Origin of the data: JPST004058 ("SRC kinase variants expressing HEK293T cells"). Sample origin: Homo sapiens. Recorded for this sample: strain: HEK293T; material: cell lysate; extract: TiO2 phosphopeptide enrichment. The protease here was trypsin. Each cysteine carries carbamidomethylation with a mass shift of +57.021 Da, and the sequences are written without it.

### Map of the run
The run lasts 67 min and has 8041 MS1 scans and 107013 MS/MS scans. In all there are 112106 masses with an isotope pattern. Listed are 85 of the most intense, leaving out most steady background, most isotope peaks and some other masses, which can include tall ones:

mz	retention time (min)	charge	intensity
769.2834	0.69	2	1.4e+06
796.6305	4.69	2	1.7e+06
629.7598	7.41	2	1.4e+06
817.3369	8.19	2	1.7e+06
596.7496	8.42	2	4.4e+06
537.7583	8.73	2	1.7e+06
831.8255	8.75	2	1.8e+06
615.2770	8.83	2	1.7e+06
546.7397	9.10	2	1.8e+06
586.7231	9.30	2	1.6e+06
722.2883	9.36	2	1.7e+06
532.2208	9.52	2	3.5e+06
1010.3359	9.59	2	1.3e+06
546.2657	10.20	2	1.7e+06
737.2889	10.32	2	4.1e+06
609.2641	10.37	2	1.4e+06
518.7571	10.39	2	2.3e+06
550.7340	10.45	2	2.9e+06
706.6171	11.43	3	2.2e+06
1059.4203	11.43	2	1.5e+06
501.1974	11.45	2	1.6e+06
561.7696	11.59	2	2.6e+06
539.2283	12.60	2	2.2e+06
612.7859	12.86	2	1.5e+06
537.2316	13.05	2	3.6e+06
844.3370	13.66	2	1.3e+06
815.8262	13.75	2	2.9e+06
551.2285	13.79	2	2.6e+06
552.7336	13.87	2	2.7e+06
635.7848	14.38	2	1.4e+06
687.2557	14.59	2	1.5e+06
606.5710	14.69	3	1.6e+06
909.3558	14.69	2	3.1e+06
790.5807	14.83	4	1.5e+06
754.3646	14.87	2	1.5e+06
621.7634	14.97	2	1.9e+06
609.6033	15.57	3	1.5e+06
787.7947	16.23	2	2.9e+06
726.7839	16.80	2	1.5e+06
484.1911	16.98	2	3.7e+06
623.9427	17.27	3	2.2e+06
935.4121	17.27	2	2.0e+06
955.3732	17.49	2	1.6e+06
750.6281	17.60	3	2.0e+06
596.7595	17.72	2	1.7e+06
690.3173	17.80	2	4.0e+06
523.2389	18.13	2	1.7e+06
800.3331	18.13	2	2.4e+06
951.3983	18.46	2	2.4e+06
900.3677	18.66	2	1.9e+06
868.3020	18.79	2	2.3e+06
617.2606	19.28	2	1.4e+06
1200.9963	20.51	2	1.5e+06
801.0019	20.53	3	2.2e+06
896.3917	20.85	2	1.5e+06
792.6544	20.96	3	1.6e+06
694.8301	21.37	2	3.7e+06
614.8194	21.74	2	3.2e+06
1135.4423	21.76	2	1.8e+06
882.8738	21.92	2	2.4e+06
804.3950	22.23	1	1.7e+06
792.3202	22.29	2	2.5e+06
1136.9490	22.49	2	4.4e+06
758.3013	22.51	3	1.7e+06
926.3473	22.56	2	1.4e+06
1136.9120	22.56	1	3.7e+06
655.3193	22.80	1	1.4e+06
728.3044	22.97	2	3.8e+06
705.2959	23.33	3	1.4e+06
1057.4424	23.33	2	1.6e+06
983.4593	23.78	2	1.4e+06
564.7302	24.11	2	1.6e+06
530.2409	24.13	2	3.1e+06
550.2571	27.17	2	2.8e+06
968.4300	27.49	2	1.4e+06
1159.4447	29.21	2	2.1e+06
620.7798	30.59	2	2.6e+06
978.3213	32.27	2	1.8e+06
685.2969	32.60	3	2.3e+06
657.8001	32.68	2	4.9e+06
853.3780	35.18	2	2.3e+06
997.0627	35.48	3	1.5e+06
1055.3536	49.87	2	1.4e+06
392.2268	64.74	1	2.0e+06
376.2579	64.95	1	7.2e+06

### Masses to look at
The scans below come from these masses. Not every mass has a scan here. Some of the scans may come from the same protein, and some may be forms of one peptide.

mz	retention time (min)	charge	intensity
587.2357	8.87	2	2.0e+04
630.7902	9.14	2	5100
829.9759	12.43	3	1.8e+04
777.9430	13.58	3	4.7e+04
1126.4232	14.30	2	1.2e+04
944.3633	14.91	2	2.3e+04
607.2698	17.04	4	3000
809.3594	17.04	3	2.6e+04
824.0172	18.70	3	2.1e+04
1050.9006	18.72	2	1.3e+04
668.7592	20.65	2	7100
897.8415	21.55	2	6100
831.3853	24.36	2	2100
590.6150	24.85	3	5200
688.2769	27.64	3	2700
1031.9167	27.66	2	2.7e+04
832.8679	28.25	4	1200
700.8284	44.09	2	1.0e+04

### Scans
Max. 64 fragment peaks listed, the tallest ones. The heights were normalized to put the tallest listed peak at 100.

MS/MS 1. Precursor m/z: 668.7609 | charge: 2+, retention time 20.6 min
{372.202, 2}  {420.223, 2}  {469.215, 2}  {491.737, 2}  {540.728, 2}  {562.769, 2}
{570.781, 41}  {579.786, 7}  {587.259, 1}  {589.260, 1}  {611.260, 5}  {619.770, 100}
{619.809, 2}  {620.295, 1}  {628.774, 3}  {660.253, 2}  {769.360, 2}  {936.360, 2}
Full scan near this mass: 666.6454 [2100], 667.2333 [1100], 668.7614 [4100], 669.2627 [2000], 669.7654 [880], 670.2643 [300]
Peptide: WDERS[+79.9663]LS[+79.9663]QR 99%
From: NK-tumor recognition protein (NKTR, P30414)
Assignments: 372.202 (y3-H3PO4), 469.215 (y7-H3PO4++), 587.259 (b4), 619.770 (prec-H3PO4++), 660.253 (prec-NH3++), 769.360 (b6-H3PO4), 936.360 (b7-H3PO4)

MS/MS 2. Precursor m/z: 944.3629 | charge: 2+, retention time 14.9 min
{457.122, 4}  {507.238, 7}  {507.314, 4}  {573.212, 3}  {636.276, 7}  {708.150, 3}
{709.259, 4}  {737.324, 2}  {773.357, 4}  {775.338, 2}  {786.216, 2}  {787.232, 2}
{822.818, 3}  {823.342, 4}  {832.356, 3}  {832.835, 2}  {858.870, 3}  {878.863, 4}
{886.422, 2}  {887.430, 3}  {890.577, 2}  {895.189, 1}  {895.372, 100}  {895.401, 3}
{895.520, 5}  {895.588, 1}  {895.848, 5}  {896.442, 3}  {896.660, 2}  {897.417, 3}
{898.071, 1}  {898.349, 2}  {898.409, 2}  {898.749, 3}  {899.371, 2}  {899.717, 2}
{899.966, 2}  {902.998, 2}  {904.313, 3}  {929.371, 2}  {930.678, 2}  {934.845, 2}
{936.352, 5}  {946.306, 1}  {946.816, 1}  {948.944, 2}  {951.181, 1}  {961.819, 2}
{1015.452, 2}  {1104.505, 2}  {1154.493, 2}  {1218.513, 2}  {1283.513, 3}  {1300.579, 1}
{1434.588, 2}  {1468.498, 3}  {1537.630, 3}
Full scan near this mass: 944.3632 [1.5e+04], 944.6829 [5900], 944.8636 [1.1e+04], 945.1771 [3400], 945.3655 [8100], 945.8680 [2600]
Peptide: GSETDT[+79.9663]DSEIHESASDK 40%; alternatively GSET[+79.9663]DTDSEIHESASDK 35%; alternatively GS[+79.9663]ETDTDSEIHESASDK 15%; alternatively GSETDTDS[+79.9663]EIHESASDK 5%
The doubt is over which residue is modified.
From: Protein PRRC2C (PRRC2C, Q9Y520)
Assignments (first sequence): 507.238 (y5), 573.212 (b6-H3PO4), 636.276 (y6), 786.216 (b7), 823.342 (y15-H3PO4++), 886.422 (y8), 895.372 (prec-H3PO4++), 904.313 (b9-H3PO4), 1015.452 (y9), 1283.513 (b12-H3PO4), 1300.579 (y12-H3PO4), 1468.498 (b13)

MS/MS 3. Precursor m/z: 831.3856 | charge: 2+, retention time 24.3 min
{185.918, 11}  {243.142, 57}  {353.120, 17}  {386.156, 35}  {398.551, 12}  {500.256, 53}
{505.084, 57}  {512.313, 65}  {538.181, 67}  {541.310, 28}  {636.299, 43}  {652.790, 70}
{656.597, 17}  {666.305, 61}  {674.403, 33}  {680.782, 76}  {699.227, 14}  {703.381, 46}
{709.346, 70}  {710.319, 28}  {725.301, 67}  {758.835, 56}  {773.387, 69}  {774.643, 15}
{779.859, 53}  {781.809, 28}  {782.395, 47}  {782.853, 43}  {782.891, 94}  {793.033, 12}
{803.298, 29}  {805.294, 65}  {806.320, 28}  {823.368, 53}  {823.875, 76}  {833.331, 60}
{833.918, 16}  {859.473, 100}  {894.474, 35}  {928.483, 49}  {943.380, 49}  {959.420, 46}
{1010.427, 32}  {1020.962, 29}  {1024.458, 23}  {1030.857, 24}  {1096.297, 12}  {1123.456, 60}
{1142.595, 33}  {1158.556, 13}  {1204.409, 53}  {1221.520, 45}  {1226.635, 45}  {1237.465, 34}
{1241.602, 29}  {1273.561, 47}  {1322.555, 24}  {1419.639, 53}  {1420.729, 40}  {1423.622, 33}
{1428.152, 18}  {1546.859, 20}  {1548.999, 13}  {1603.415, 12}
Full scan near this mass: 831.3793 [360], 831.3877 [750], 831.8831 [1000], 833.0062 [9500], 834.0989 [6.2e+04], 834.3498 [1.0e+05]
Peptide: NKPTVYGVSPNY[+79.9663]DK 60%; alternatively NKPTVYGVS[+79.9663]PNYDK 25%
The doubt is over which residue is modified.
From: Tyrosine-protein kinase ABL1 (ABL1, P00519)
Assignments (first sequence): 243.142 (b2), 652.790 (y11-H2O++), 699.227 (y5-NH3), 703.381 (b6), 710.319 (y12++), 782.395 (prec-H3PO4++), 803.298 (y6), 859.473 (b8), 928.483 (b9-H2O), 1221.520 (y10), 1322.555 (y11), 1419.639 (y12)

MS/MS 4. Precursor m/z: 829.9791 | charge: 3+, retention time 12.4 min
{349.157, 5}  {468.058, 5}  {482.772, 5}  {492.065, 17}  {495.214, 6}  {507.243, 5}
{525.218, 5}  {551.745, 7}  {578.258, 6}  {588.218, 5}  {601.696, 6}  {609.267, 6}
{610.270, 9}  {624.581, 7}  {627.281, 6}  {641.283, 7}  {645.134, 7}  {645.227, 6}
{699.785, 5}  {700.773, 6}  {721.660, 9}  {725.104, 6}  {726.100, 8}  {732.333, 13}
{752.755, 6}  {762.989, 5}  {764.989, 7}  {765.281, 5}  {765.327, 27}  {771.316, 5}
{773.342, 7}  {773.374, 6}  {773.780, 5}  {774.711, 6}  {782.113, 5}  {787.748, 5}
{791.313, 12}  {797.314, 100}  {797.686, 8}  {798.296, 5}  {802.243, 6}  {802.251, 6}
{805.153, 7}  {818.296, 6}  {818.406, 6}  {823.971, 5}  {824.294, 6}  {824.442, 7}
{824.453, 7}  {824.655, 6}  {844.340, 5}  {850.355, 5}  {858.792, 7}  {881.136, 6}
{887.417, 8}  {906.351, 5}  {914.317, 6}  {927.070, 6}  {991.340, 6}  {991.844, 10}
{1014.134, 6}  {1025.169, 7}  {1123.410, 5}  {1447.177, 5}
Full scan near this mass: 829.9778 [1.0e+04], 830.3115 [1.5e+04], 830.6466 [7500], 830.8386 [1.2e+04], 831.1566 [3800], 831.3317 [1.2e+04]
Peptide: RQRGS[+79.9663]ET[+79.9663]DT[+79.9663]DSEIHESASDK 30%; alternatively RQRGS[+79.9663]ETDT[+79.9663]DS[+79.9663]EIHESASDK 10%; alternatively RQRGS[+79.9663]ET[+79.9663]DTDS[+79.9663]EIHESASDK 10%; alternatively RQRGSET[+79.9663]DT[+79.9663]DS[+79.9663]EIHESASDK 5%
The doubt is over which residue is modified.
From: Protein PRRC2C (PRRC2C, Q9Y520), if the peptide is right
Assignments (first sequence): 507.243 (y5), 551.745 (y10++), 609.267 (y11++), 699.785 (y12++), 752.755 (b12-H3PO4++), 773.342 (y7), 797.314 (prec-H3PO4+++), 823.971 (prec-H2O+++), 824.294 (prec-NH3+++), 991.340 (b15++), 991.844 (b15++ iso1)

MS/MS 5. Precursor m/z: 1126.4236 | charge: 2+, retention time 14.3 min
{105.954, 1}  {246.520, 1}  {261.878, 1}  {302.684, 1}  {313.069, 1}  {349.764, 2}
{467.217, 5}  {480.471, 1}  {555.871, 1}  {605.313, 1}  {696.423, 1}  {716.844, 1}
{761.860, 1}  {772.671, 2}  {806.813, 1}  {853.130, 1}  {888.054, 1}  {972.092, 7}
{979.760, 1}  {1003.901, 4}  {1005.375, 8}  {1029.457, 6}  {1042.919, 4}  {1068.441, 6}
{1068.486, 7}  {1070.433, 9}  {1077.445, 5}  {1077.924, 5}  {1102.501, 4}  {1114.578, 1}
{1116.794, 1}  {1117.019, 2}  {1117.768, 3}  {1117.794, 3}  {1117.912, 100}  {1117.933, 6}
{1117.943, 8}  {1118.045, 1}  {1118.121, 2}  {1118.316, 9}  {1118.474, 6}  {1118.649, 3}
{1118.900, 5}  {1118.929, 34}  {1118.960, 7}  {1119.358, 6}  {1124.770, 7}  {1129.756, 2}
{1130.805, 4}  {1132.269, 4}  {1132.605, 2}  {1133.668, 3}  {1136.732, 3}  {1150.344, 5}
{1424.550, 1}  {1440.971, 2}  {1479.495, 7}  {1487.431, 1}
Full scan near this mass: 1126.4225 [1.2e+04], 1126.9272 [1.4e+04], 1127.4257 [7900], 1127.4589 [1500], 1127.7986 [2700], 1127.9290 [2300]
Peptide: QRGS[+79.9663]ET[+79.9663]DTDSEIHESASDK 30%; alternatively QRGS[+79.9663]ETDT[+79.9663]DSEIHESASDK 20%; alternatively QRGSET[+79.9663]DT[+79.9663]DSEIHESASDK 10%
The doubt is over which residue is modified.
From: Protein PRRC2C (PRRC2C, Q9Y520), if the peptide is right
Assignments (first sequence): 1077.445 (prec-H3PO4++), 1102.501 (y10), 1117.912 (prec-NH3++), 1150.344 (b9), 1479.495 (b12)

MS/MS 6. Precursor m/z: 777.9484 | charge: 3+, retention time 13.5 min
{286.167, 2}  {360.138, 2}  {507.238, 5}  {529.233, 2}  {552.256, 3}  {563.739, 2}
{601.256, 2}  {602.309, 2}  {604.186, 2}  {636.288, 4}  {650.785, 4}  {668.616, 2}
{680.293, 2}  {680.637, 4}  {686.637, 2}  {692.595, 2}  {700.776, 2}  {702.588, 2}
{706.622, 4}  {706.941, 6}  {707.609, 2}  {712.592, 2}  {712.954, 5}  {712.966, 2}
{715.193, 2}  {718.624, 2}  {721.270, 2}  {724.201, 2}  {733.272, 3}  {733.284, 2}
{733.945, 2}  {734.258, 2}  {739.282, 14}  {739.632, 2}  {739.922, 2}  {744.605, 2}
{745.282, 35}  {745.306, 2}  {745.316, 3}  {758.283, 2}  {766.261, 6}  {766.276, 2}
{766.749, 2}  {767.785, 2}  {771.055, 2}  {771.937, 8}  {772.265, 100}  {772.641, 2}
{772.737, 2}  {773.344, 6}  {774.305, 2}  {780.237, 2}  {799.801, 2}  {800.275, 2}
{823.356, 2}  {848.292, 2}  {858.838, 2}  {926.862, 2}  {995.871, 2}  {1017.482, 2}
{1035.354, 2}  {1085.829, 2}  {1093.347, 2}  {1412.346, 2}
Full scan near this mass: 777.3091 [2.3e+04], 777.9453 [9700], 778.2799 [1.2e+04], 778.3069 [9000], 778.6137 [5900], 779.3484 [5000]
Peptide: QRGS[+79.9663]ET[+79.9663]DTDS[+79.9663]EIHESASDK 20%; alternatively QRGS[+79.9663]ET[+79.9663]DT[+79.9663]DSEIHESASDK 5%
The doubt is over which residue is modified.
From: Protein PRRC2C (PRRC2C, Q9Y520), if the peptide is right
Assignments (first sequence): 507.238 (y5), 636.288 (y6), 650.785 (y12-H3PO4++), 715.193 (b11-NH3++), 721.270 (b6-H3PO4), 745.282 (prec-H3PO4+++), 771.937 (prec-H2O+++), 772.265 (prec-NH3+++), 773.344 (y7), 780.237 (b12++), 1093.347 (b18++)

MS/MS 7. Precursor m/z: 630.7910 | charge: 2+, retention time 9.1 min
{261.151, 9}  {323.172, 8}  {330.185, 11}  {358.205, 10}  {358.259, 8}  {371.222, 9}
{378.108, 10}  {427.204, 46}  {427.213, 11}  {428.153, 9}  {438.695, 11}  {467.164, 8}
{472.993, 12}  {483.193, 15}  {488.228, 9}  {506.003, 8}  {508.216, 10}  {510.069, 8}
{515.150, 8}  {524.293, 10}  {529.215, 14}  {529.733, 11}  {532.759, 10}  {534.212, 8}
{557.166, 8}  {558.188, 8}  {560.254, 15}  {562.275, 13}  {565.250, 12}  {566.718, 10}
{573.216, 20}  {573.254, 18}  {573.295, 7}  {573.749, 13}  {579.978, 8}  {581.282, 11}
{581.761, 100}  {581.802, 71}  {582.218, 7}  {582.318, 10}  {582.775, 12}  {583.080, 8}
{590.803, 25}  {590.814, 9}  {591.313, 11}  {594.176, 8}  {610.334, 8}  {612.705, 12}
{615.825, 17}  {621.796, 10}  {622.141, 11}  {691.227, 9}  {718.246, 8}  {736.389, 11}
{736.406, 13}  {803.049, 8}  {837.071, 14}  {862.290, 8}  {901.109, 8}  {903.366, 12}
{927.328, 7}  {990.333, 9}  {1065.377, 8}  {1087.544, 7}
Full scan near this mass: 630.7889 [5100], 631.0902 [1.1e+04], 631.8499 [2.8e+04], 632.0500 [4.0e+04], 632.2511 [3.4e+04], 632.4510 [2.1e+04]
Peptide: RNSS[+79.9663]PPPSPNK 75%; alternatively RNS[+79.9663]SPPPSPNK 10%
The doubt is over which residue is modified.
From: Plasma membrane calcium-transporting ATPase 1 (ATP2B1, P20020)
Assignments (first sequence): 261.151 (y2), 330.185 (a3), 358.205 (y3), 427.204 (b4-H3PO4), 524.293 (y5-H2O), 581.802 (prec-H3PO4++), 621.796 (prec-H2O++), 736.406 (y7), 903.366 (b8)

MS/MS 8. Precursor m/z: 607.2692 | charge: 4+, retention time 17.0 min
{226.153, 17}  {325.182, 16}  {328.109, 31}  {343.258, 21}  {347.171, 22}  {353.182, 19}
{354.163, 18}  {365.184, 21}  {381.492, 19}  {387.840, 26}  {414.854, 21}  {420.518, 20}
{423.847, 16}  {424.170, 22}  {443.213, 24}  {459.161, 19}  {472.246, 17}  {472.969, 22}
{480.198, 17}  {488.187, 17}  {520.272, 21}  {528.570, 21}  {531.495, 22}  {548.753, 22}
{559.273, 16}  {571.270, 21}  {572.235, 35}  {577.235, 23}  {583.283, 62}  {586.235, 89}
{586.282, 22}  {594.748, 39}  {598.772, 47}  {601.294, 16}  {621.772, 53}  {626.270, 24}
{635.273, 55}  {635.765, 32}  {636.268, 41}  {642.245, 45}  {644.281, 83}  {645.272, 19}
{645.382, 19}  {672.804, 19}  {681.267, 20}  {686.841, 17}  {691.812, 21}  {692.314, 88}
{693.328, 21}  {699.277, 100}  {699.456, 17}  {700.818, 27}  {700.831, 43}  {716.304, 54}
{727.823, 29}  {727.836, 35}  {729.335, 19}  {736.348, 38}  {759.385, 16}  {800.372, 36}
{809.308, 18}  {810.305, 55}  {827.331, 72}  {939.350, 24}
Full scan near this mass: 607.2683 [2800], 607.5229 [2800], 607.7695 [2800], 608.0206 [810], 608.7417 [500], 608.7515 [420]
Peptide: QESCSPHHPQVLAQQGSGSS[+79.9663]PK 70%; alternatively QESCSPHHPQVLAQQGSGS[+79.9663]SPK 20%
The doubt is over which residue is modified.
From: Zinc finger protein 687 (ZNF687, Q8N1G0)
Assignments (first sequence): 328.109 (b3-NH3), 365.184 (y8-H3PO4++), 586.235 (b10-NH3++), 594.748 (b10++), 601.294 (y7-H3PO4), 635.273 (b11-H2O++), 635.765 (b11-NH3++), 636.268 (b11-NH3++ iso1), 642.245 (y6), 644.281 (b11++), 681.267 (y7-H2O), 691.812 (b12-H2O++), 692.314 (b12-NH3++), 699.277 (y7), 700.818 (b12++), 727.823 (b13-NH3++), 736.348 (b13++), 800.372 (b14++), 809.308 (y8-H2O), 810.305 (y8-NH3), 827.331 (y8)

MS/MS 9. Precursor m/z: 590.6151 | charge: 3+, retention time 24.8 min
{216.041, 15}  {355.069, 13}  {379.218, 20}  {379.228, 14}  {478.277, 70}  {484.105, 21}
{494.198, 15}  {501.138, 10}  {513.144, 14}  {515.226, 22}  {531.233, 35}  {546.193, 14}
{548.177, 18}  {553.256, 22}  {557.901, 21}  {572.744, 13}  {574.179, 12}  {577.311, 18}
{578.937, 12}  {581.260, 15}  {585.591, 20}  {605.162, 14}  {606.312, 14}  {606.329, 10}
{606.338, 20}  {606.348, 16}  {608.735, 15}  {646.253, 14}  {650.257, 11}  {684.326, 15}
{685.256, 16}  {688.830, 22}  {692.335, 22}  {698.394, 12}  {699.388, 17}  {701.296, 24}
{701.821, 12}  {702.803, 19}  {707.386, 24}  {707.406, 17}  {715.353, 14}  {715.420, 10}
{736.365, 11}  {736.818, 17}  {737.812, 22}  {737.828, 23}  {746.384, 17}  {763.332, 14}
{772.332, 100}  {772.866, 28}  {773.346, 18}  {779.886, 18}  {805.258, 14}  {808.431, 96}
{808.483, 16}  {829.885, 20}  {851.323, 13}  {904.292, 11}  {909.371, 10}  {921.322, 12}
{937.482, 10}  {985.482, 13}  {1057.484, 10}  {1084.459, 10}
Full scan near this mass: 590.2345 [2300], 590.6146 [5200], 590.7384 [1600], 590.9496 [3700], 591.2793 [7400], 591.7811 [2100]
Peptide: LLAAGKY[+79.9663]EEAISCHK 90%
From: Nuclear receptor-binding factor 2 (NRBF2, Q96F24)
Assignments: 216.041 (Y(ph) immonium), 515.226 (y13+++), 531.233 (y4), 608.735 (y9++), 701.296 (y11++), 715.353 (y6), 736.818 (y12++), 763.332 (y13-H2O++), 772.332 (y13++)

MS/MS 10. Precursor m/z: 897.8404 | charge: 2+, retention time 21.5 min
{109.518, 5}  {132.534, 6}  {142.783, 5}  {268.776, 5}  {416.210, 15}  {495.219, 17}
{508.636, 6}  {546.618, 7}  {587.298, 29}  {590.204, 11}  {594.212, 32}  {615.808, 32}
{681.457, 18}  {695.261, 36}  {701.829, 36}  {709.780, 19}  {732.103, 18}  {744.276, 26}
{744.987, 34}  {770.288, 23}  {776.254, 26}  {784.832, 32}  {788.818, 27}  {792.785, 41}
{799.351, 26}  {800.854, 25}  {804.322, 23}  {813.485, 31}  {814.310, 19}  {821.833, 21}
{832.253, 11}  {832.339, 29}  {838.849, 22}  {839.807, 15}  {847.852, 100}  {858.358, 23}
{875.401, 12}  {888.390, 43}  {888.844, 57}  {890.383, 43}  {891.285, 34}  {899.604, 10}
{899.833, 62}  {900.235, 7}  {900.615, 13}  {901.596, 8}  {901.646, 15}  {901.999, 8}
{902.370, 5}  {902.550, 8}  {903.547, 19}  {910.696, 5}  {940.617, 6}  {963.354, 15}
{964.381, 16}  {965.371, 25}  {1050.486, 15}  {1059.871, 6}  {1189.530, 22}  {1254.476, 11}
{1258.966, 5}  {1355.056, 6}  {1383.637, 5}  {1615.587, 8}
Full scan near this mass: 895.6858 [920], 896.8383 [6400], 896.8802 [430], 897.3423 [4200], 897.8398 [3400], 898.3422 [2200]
Peptide: LPSSET[+79.9663]HPEESMY[+79.9663]K 35%; alternatively LPSS[+79.9663]ETHPEESMY[+79.9663]K 25%; alternatively LPS[+79.9663]SETHPEESMY[+79.9663]K 25%
The doubt is over which residue is modified.
From: TBC1 domain family member 16 (TBC1D16, Q8TBP0)
Assignments (first sequence): 416.210 (b8-H3PO4++), 590.204 (y4-H2O), 695.261 (b6), 792.785 (y12++), 814.310 (b7-H2O), 832.339 (b7), 888.844 (prec-H2O++), 963.354 (y7)

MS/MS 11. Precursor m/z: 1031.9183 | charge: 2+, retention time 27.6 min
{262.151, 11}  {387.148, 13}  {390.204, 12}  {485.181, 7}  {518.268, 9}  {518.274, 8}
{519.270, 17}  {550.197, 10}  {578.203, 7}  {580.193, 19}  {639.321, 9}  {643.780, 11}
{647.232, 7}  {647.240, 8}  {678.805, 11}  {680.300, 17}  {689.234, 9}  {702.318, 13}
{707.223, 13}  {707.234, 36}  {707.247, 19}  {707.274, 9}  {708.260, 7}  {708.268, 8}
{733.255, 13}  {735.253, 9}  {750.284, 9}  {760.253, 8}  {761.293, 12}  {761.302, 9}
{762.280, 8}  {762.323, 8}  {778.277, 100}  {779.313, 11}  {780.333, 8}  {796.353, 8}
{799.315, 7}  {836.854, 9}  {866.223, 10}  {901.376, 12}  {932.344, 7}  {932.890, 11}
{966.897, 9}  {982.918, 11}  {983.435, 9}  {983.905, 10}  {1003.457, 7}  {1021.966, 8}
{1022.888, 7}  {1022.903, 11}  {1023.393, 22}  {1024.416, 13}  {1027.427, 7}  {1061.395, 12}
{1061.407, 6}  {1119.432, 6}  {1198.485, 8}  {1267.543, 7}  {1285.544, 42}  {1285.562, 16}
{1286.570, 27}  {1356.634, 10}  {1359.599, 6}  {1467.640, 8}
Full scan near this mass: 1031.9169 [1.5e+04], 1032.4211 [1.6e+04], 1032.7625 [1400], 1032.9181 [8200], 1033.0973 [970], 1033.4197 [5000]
Peptide: MMEDAEAPGEQLY[+79.9663]QQSR 99%
From: UPF0449 protein C19orf25 (C19orf25, Q9UFG5)
Assignments: 262.151 (y2), 390.204 (y3), 485.181 (QLY[+79.9663] internal), 518.268 (y4), 578.203 (b5), 678.805 (y11++), 689.234 (b6-H2O), 707.234 (b6), 750.284 (a7), 760.253 (b7-H2O), 761.302 (y5), 778.277 (b7), 932.344 (b9), 982.918 (prec-H3PO4++), 1022.903 (prec-H2O++), 1023.393 (prec-NH3++), 1061.395 (b10), 1267.543 (y10-H2O), 1285.562 (y10), 1467.640 (y12-H2O)

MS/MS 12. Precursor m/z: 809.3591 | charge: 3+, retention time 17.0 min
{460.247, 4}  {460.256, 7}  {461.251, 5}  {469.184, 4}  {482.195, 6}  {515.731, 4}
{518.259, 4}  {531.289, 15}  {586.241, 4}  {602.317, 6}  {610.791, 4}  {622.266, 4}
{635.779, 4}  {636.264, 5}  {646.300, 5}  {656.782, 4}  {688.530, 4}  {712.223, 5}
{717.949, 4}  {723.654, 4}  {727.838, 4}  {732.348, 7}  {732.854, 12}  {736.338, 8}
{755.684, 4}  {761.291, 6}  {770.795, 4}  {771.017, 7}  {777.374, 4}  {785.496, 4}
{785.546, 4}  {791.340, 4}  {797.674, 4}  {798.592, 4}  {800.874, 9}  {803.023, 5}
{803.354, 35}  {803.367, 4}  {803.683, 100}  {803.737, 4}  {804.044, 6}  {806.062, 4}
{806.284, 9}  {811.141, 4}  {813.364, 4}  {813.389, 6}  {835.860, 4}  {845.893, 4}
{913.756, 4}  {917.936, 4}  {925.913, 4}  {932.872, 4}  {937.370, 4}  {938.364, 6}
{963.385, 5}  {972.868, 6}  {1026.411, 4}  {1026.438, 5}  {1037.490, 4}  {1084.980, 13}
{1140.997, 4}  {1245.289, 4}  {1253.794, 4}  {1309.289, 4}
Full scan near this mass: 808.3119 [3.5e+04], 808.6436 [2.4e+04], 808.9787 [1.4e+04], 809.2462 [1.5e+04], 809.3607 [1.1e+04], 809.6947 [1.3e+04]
Peptide: QESCSPHHPQVLAQQGSGSS[+79.9663]PK 50%; alternatively QESCSPHHPQVLAQQGS[+79.9663]GSSPK 20%; alternatively QESCSPHHPQVLAQQGSGS[+79.9663]SPK 15%
The doubt is over which residue is modified.
From: Zinc finger protein 687 (ZNF687, Q8N1G0)
Assignments (first sequence): 469.184 (y9-H2O++), 482.195 (b8++), 586.241 (b10-NH3++), 610.791 (y12-H2O++), 635.779 (b11-NH3++), 723.654 (y20+++), 727.838 (b13-NH3++), 732.348 (y14++), 736.338 (b13++), 800.874 (y15++), 803.354 (prec-H2O+++), 803.683 (prec-NH3+++), 917.936 (y17++), 937.370 (y9-H2O), 938.364 (y9-NH3), 963.385 (b8), 1026.438 (y10), 1084.980 (y20++), 1140.997 (y21-NH3++)

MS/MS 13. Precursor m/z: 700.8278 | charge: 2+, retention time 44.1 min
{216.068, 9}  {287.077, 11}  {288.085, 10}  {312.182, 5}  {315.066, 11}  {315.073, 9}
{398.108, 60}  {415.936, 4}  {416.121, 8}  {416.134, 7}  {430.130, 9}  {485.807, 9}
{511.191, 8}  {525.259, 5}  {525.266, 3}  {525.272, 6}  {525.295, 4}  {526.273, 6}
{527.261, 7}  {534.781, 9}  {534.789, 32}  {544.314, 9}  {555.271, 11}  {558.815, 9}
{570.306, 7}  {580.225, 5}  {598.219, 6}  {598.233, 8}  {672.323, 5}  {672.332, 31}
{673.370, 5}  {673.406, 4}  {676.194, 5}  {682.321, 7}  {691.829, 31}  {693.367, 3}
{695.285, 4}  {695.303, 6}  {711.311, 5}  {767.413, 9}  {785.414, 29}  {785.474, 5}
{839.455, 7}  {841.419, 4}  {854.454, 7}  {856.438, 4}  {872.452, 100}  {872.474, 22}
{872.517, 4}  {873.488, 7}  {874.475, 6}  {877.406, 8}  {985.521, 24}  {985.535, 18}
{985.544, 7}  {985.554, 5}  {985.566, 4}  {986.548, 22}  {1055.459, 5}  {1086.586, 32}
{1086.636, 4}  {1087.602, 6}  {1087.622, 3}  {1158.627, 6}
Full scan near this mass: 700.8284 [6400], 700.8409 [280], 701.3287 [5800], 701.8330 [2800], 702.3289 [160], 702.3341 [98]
Peptide: Y[+79.9663]ATLSLFNTYK 99%
From: Protein PRRC2C (PRRC2C, Q9Y520)
Assignments: 287.077 (a2), 315.073 (b2), 398.108 (b3-H2O), 416.121 (b3), 511.191 (b4-H2O), 525.266 (y4), 534.789 (y9-H2O++), 570.306 (y10-H2O++), 598.233 (b5-H2O), 672.332 (y5), 691.829 (prec-H2O++), 711.311 (b6-H2O), 767.413 (y6-H2O), 785.414 (y6), 872.452 (y7), 985.535 (y8), 1086.586 (y9)

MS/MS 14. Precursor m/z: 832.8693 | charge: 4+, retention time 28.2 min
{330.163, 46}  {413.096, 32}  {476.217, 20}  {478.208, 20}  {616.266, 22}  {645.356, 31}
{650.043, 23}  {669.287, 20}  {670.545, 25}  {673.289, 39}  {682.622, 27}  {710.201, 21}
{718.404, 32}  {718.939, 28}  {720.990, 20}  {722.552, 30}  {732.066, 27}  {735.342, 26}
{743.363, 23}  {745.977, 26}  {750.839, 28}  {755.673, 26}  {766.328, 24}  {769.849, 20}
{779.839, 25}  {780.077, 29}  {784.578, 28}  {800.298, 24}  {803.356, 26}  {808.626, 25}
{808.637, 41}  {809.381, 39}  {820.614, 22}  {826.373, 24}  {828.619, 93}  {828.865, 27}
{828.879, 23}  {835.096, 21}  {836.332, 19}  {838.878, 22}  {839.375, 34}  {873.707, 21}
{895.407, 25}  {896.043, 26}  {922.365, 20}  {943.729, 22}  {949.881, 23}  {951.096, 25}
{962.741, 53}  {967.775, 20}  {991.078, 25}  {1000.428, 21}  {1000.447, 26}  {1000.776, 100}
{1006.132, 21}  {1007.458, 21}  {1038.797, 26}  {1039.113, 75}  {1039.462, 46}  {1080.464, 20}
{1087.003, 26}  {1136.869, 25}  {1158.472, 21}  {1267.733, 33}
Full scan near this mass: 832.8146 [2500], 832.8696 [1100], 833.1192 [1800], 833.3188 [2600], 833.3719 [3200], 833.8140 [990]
Peptide: TIDLGAAAHYTGDKAS[+79.9663]PDQNASTHT[+79.9663]PQSSVK 45%; alternatively TIDLGAAAHYTGDKASPDQNAS[+79.9663]THT[+79.9663]PQSSVK 20%; alternatively TIDLGAAAHYTGDKASPDQNAST[+79.9663]HT[+79.9663]PQSSVK 5%; alternatively TIDLGAAAHYTGDKAS[+79.9663]PDQNAS[+79.9663]THTPQSSVK 5%
The doubt is over which residue is modified.
From: Clathrin interactor 1 (CLINT1, Q14677), if the peptide is right
Assignments (first sequence): 330.163 (b3), 645.356 (y6), 743.363 (b15++), 755.673 (b22+++), 826.373 (y7), 828.619 (prec-NH3++++), 828.865 (prec-NH3++++ iso1), 838.878 (y15++), 839.375 (y15++ iso1), 922.365 (y16++), 943.729 (y26+++), 962.741 (y27+++), 1000.428 (y28+++), 1038.797 (y29+++), 1080.464 (b21-H2O++), 1158.472 (y21++)

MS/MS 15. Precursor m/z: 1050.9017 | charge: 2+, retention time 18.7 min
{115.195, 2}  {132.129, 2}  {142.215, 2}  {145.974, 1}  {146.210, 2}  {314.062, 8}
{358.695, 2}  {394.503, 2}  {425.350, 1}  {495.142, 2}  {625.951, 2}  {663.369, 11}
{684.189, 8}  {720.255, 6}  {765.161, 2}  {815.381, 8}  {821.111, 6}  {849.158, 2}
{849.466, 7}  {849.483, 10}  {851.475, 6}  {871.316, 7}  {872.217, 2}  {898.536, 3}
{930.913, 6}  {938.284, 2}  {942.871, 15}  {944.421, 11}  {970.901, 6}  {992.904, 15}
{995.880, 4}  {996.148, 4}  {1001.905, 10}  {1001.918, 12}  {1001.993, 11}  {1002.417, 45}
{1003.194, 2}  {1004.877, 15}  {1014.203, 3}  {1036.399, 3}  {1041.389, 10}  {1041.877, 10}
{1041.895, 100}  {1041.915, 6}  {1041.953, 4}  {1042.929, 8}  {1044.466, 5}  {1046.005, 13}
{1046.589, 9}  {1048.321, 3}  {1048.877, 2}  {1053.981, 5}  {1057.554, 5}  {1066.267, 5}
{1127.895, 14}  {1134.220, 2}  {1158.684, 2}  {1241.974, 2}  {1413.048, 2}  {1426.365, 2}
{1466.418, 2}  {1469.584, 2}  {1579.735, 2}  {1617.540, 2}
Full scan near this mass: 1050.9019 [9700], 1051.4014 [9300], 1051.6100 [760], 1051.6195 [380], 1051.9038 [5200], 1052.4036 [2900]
Peptide: EEQT[+79.9663]DTS[+79.9663]DGESVTHHIR 35%; alternatively EEQT[+79.9663]DT[+79.9663]SDGESVTHHIR 15%; alternatively EEQTDT[+79.9663]S[+79.9663]DGESVTHHIR 5%
The doubt is over which residue is modified.
From: Guanine nucleotide-binding protein-like 1 (GNL1, P36915), if the peptide is right
Assignments (first sequence): 663.369 (y5), 849.466 (y7), 1001.905 (prec-H3PO4++), 1041.895 (prec-H2O++), 1066.267 (b8)

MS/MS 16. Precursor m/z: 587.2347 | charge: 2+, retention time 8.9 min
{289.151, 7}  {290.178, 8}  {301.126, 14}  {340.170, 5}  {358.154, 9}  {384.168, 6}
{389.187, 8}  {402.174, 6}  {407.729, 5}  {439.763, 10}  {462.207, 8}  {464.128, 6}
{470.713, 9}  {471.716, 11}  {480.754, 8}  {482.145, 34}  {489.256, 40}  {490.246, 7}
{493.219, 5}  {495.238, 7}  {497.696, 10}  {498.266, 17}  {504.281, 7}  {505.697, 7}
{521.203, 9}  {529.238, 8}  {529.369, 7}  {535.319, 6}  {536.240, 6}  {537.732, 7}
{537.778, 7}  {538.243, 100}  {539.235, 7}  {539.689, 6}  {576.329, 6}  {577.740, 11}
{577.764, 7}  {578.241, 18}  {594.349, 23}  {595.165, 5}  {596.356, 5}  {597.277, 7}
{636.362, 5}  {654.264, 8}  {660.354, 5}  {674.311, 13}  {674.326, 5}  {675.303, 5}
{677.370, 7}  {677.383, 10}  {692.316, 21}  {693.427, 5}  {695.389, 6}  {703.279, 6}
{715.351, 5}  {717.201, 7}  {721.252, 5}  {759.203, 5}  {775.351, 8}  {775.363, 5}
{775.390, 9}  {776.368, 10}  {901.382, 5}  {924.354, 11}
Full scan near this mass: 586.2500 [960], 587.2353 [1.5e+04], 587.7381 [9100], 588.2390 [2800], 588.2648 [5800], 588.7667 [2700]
Peptide: YHT[+79.9663]PPRS[+79.9663]R 98%
From: NK-tumor recognition protein (NKTR, P30414)
Assignments: 301.126 (b2), 384.168 (b3-H3PO4), 464.128 (b3-H2O), 482.145 (b3), 505.697 (y7++), 538.243 (prec-H3PO4++), 578.241 (y4-NH3), 594.349 (y5-H3PO4), 674.311 (y5-H2O), 675.303 (y5-NH3), 692.316 (y5), 775.363 (y6-H3PO4), 901.382 (b7-H3PO4)

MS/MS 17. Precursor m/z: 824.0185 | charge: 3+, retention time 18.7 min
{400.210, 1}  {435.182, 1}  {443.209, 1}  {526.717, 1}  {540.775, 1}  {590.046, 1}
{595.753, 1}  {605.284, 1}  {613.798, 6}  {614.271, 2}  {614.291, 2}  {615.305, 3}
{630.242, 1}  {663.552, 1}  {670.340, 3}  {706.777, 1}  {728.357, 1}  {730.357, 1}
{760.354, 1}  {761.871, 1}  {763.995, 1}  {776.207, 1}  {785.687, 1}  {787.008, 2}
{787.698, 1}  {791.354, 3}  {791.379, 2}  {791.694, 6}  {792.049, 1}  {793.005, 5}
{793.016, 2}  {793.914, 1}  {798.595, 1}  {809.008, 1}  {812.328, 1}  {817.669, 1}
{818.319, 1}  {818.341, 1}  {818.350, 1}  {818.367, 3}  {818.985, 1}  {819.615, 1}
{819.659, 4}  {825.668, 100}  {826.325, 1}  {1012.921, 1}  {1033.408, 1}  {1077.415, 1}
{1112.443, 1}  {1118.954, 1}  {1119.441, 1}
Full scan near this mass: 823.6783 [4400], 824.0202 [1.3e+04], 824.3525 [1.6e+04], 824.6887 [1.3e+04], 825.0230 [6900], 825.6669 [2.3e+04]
Peptide: unknown

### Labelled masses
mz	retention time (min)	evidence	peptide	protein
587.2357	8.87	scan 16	YHT[+79.9663]PPRS[+79.9663]R	NKTR
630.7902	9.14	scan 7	RNSS[+79.9663]PPPSPNK (site uncertain)	ATP2B1
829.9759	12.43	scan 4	RQRGS[+79.9663]ET[+79.9663]DT[+79.9663]DSEIHESASDK (only a guess)	PRRC2C, if the peptide is right
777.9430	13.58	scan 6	QRGS[+79.9663]ET[+79.9663]DTDS[+79.9663]EIHESASDK (only a guess)	PRRC2C, if the peptide is right
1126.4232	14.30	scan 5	QRGS[+79.9663]ET[+79.9663]DTDSEIHESASDK (only a guess)	PRRC2C, if the peptide is right
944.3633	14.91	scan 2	GSETDT[+79.9663]DSEIHESASDK (site uncertain)	PRRC2C
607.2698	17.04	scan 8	QESCSPHHPQVLAQQGSGSS[+79.9663]PK (site uncertain)	ZNF687
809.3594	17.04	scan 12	QESCSPHHPQVLAQQGSGSS[+79.9663]PK (site uncertain)	ZNF687
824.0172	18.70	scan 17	unknown	-
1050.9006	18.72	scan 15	EEQT[+79.9663]DTS[+79.9663]DGESVTHHIR (only a guess)	GNL1, if the peptide is right
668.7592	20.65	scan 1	WDERS[+79.9663]LS[+79.9663]QR	NKTR
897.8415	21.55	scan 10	LPSSET[+79.9663]HPEESMY[+79.9663]K (site uncertain)	TBC1D16
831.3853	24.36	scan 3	NKPTVYGVSPNY[+79.9663]DK (site uncertain)	ABL1
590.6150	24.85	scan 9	LLAAGKY[+79.9663]EEAISCHK	NRBF2
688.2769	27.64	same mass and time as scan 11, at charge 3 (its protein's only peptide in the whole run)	MMEDAEAPGEQLY[+79.9663]QQSR	C19orf25 (rests on one peptide)
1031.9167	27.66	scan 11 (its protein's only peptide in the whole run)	MMEDAEAPGEQLY[+79.9663]QQSR	C19orf25 (rests on one peptide)
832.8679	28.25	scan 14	TIDLGAAAHYTGDKAS[+79.9663]PDQNASTHT[+79.9663]PQSSVK (only a guess)	CLINT1, if the peptide is right
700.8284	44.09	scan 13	Y[+79.9663]ATLSLFNTYK	PRRC2C

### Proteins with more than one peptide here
- Scans 1 and 16: 2 peptides of NK-tumor recognition protein (NKTR, P30414). These scans cover residues 341-348 and 397-405 of its 1462 residues.
- Scans 2 and 13: 2 peptides of Protein PRRC2C (PRRC2C, Q9Y520). These scans cover residues 17-27 and 1262-1278 of its 2896 residues. Scans 4, 5 and 6 may belong here too.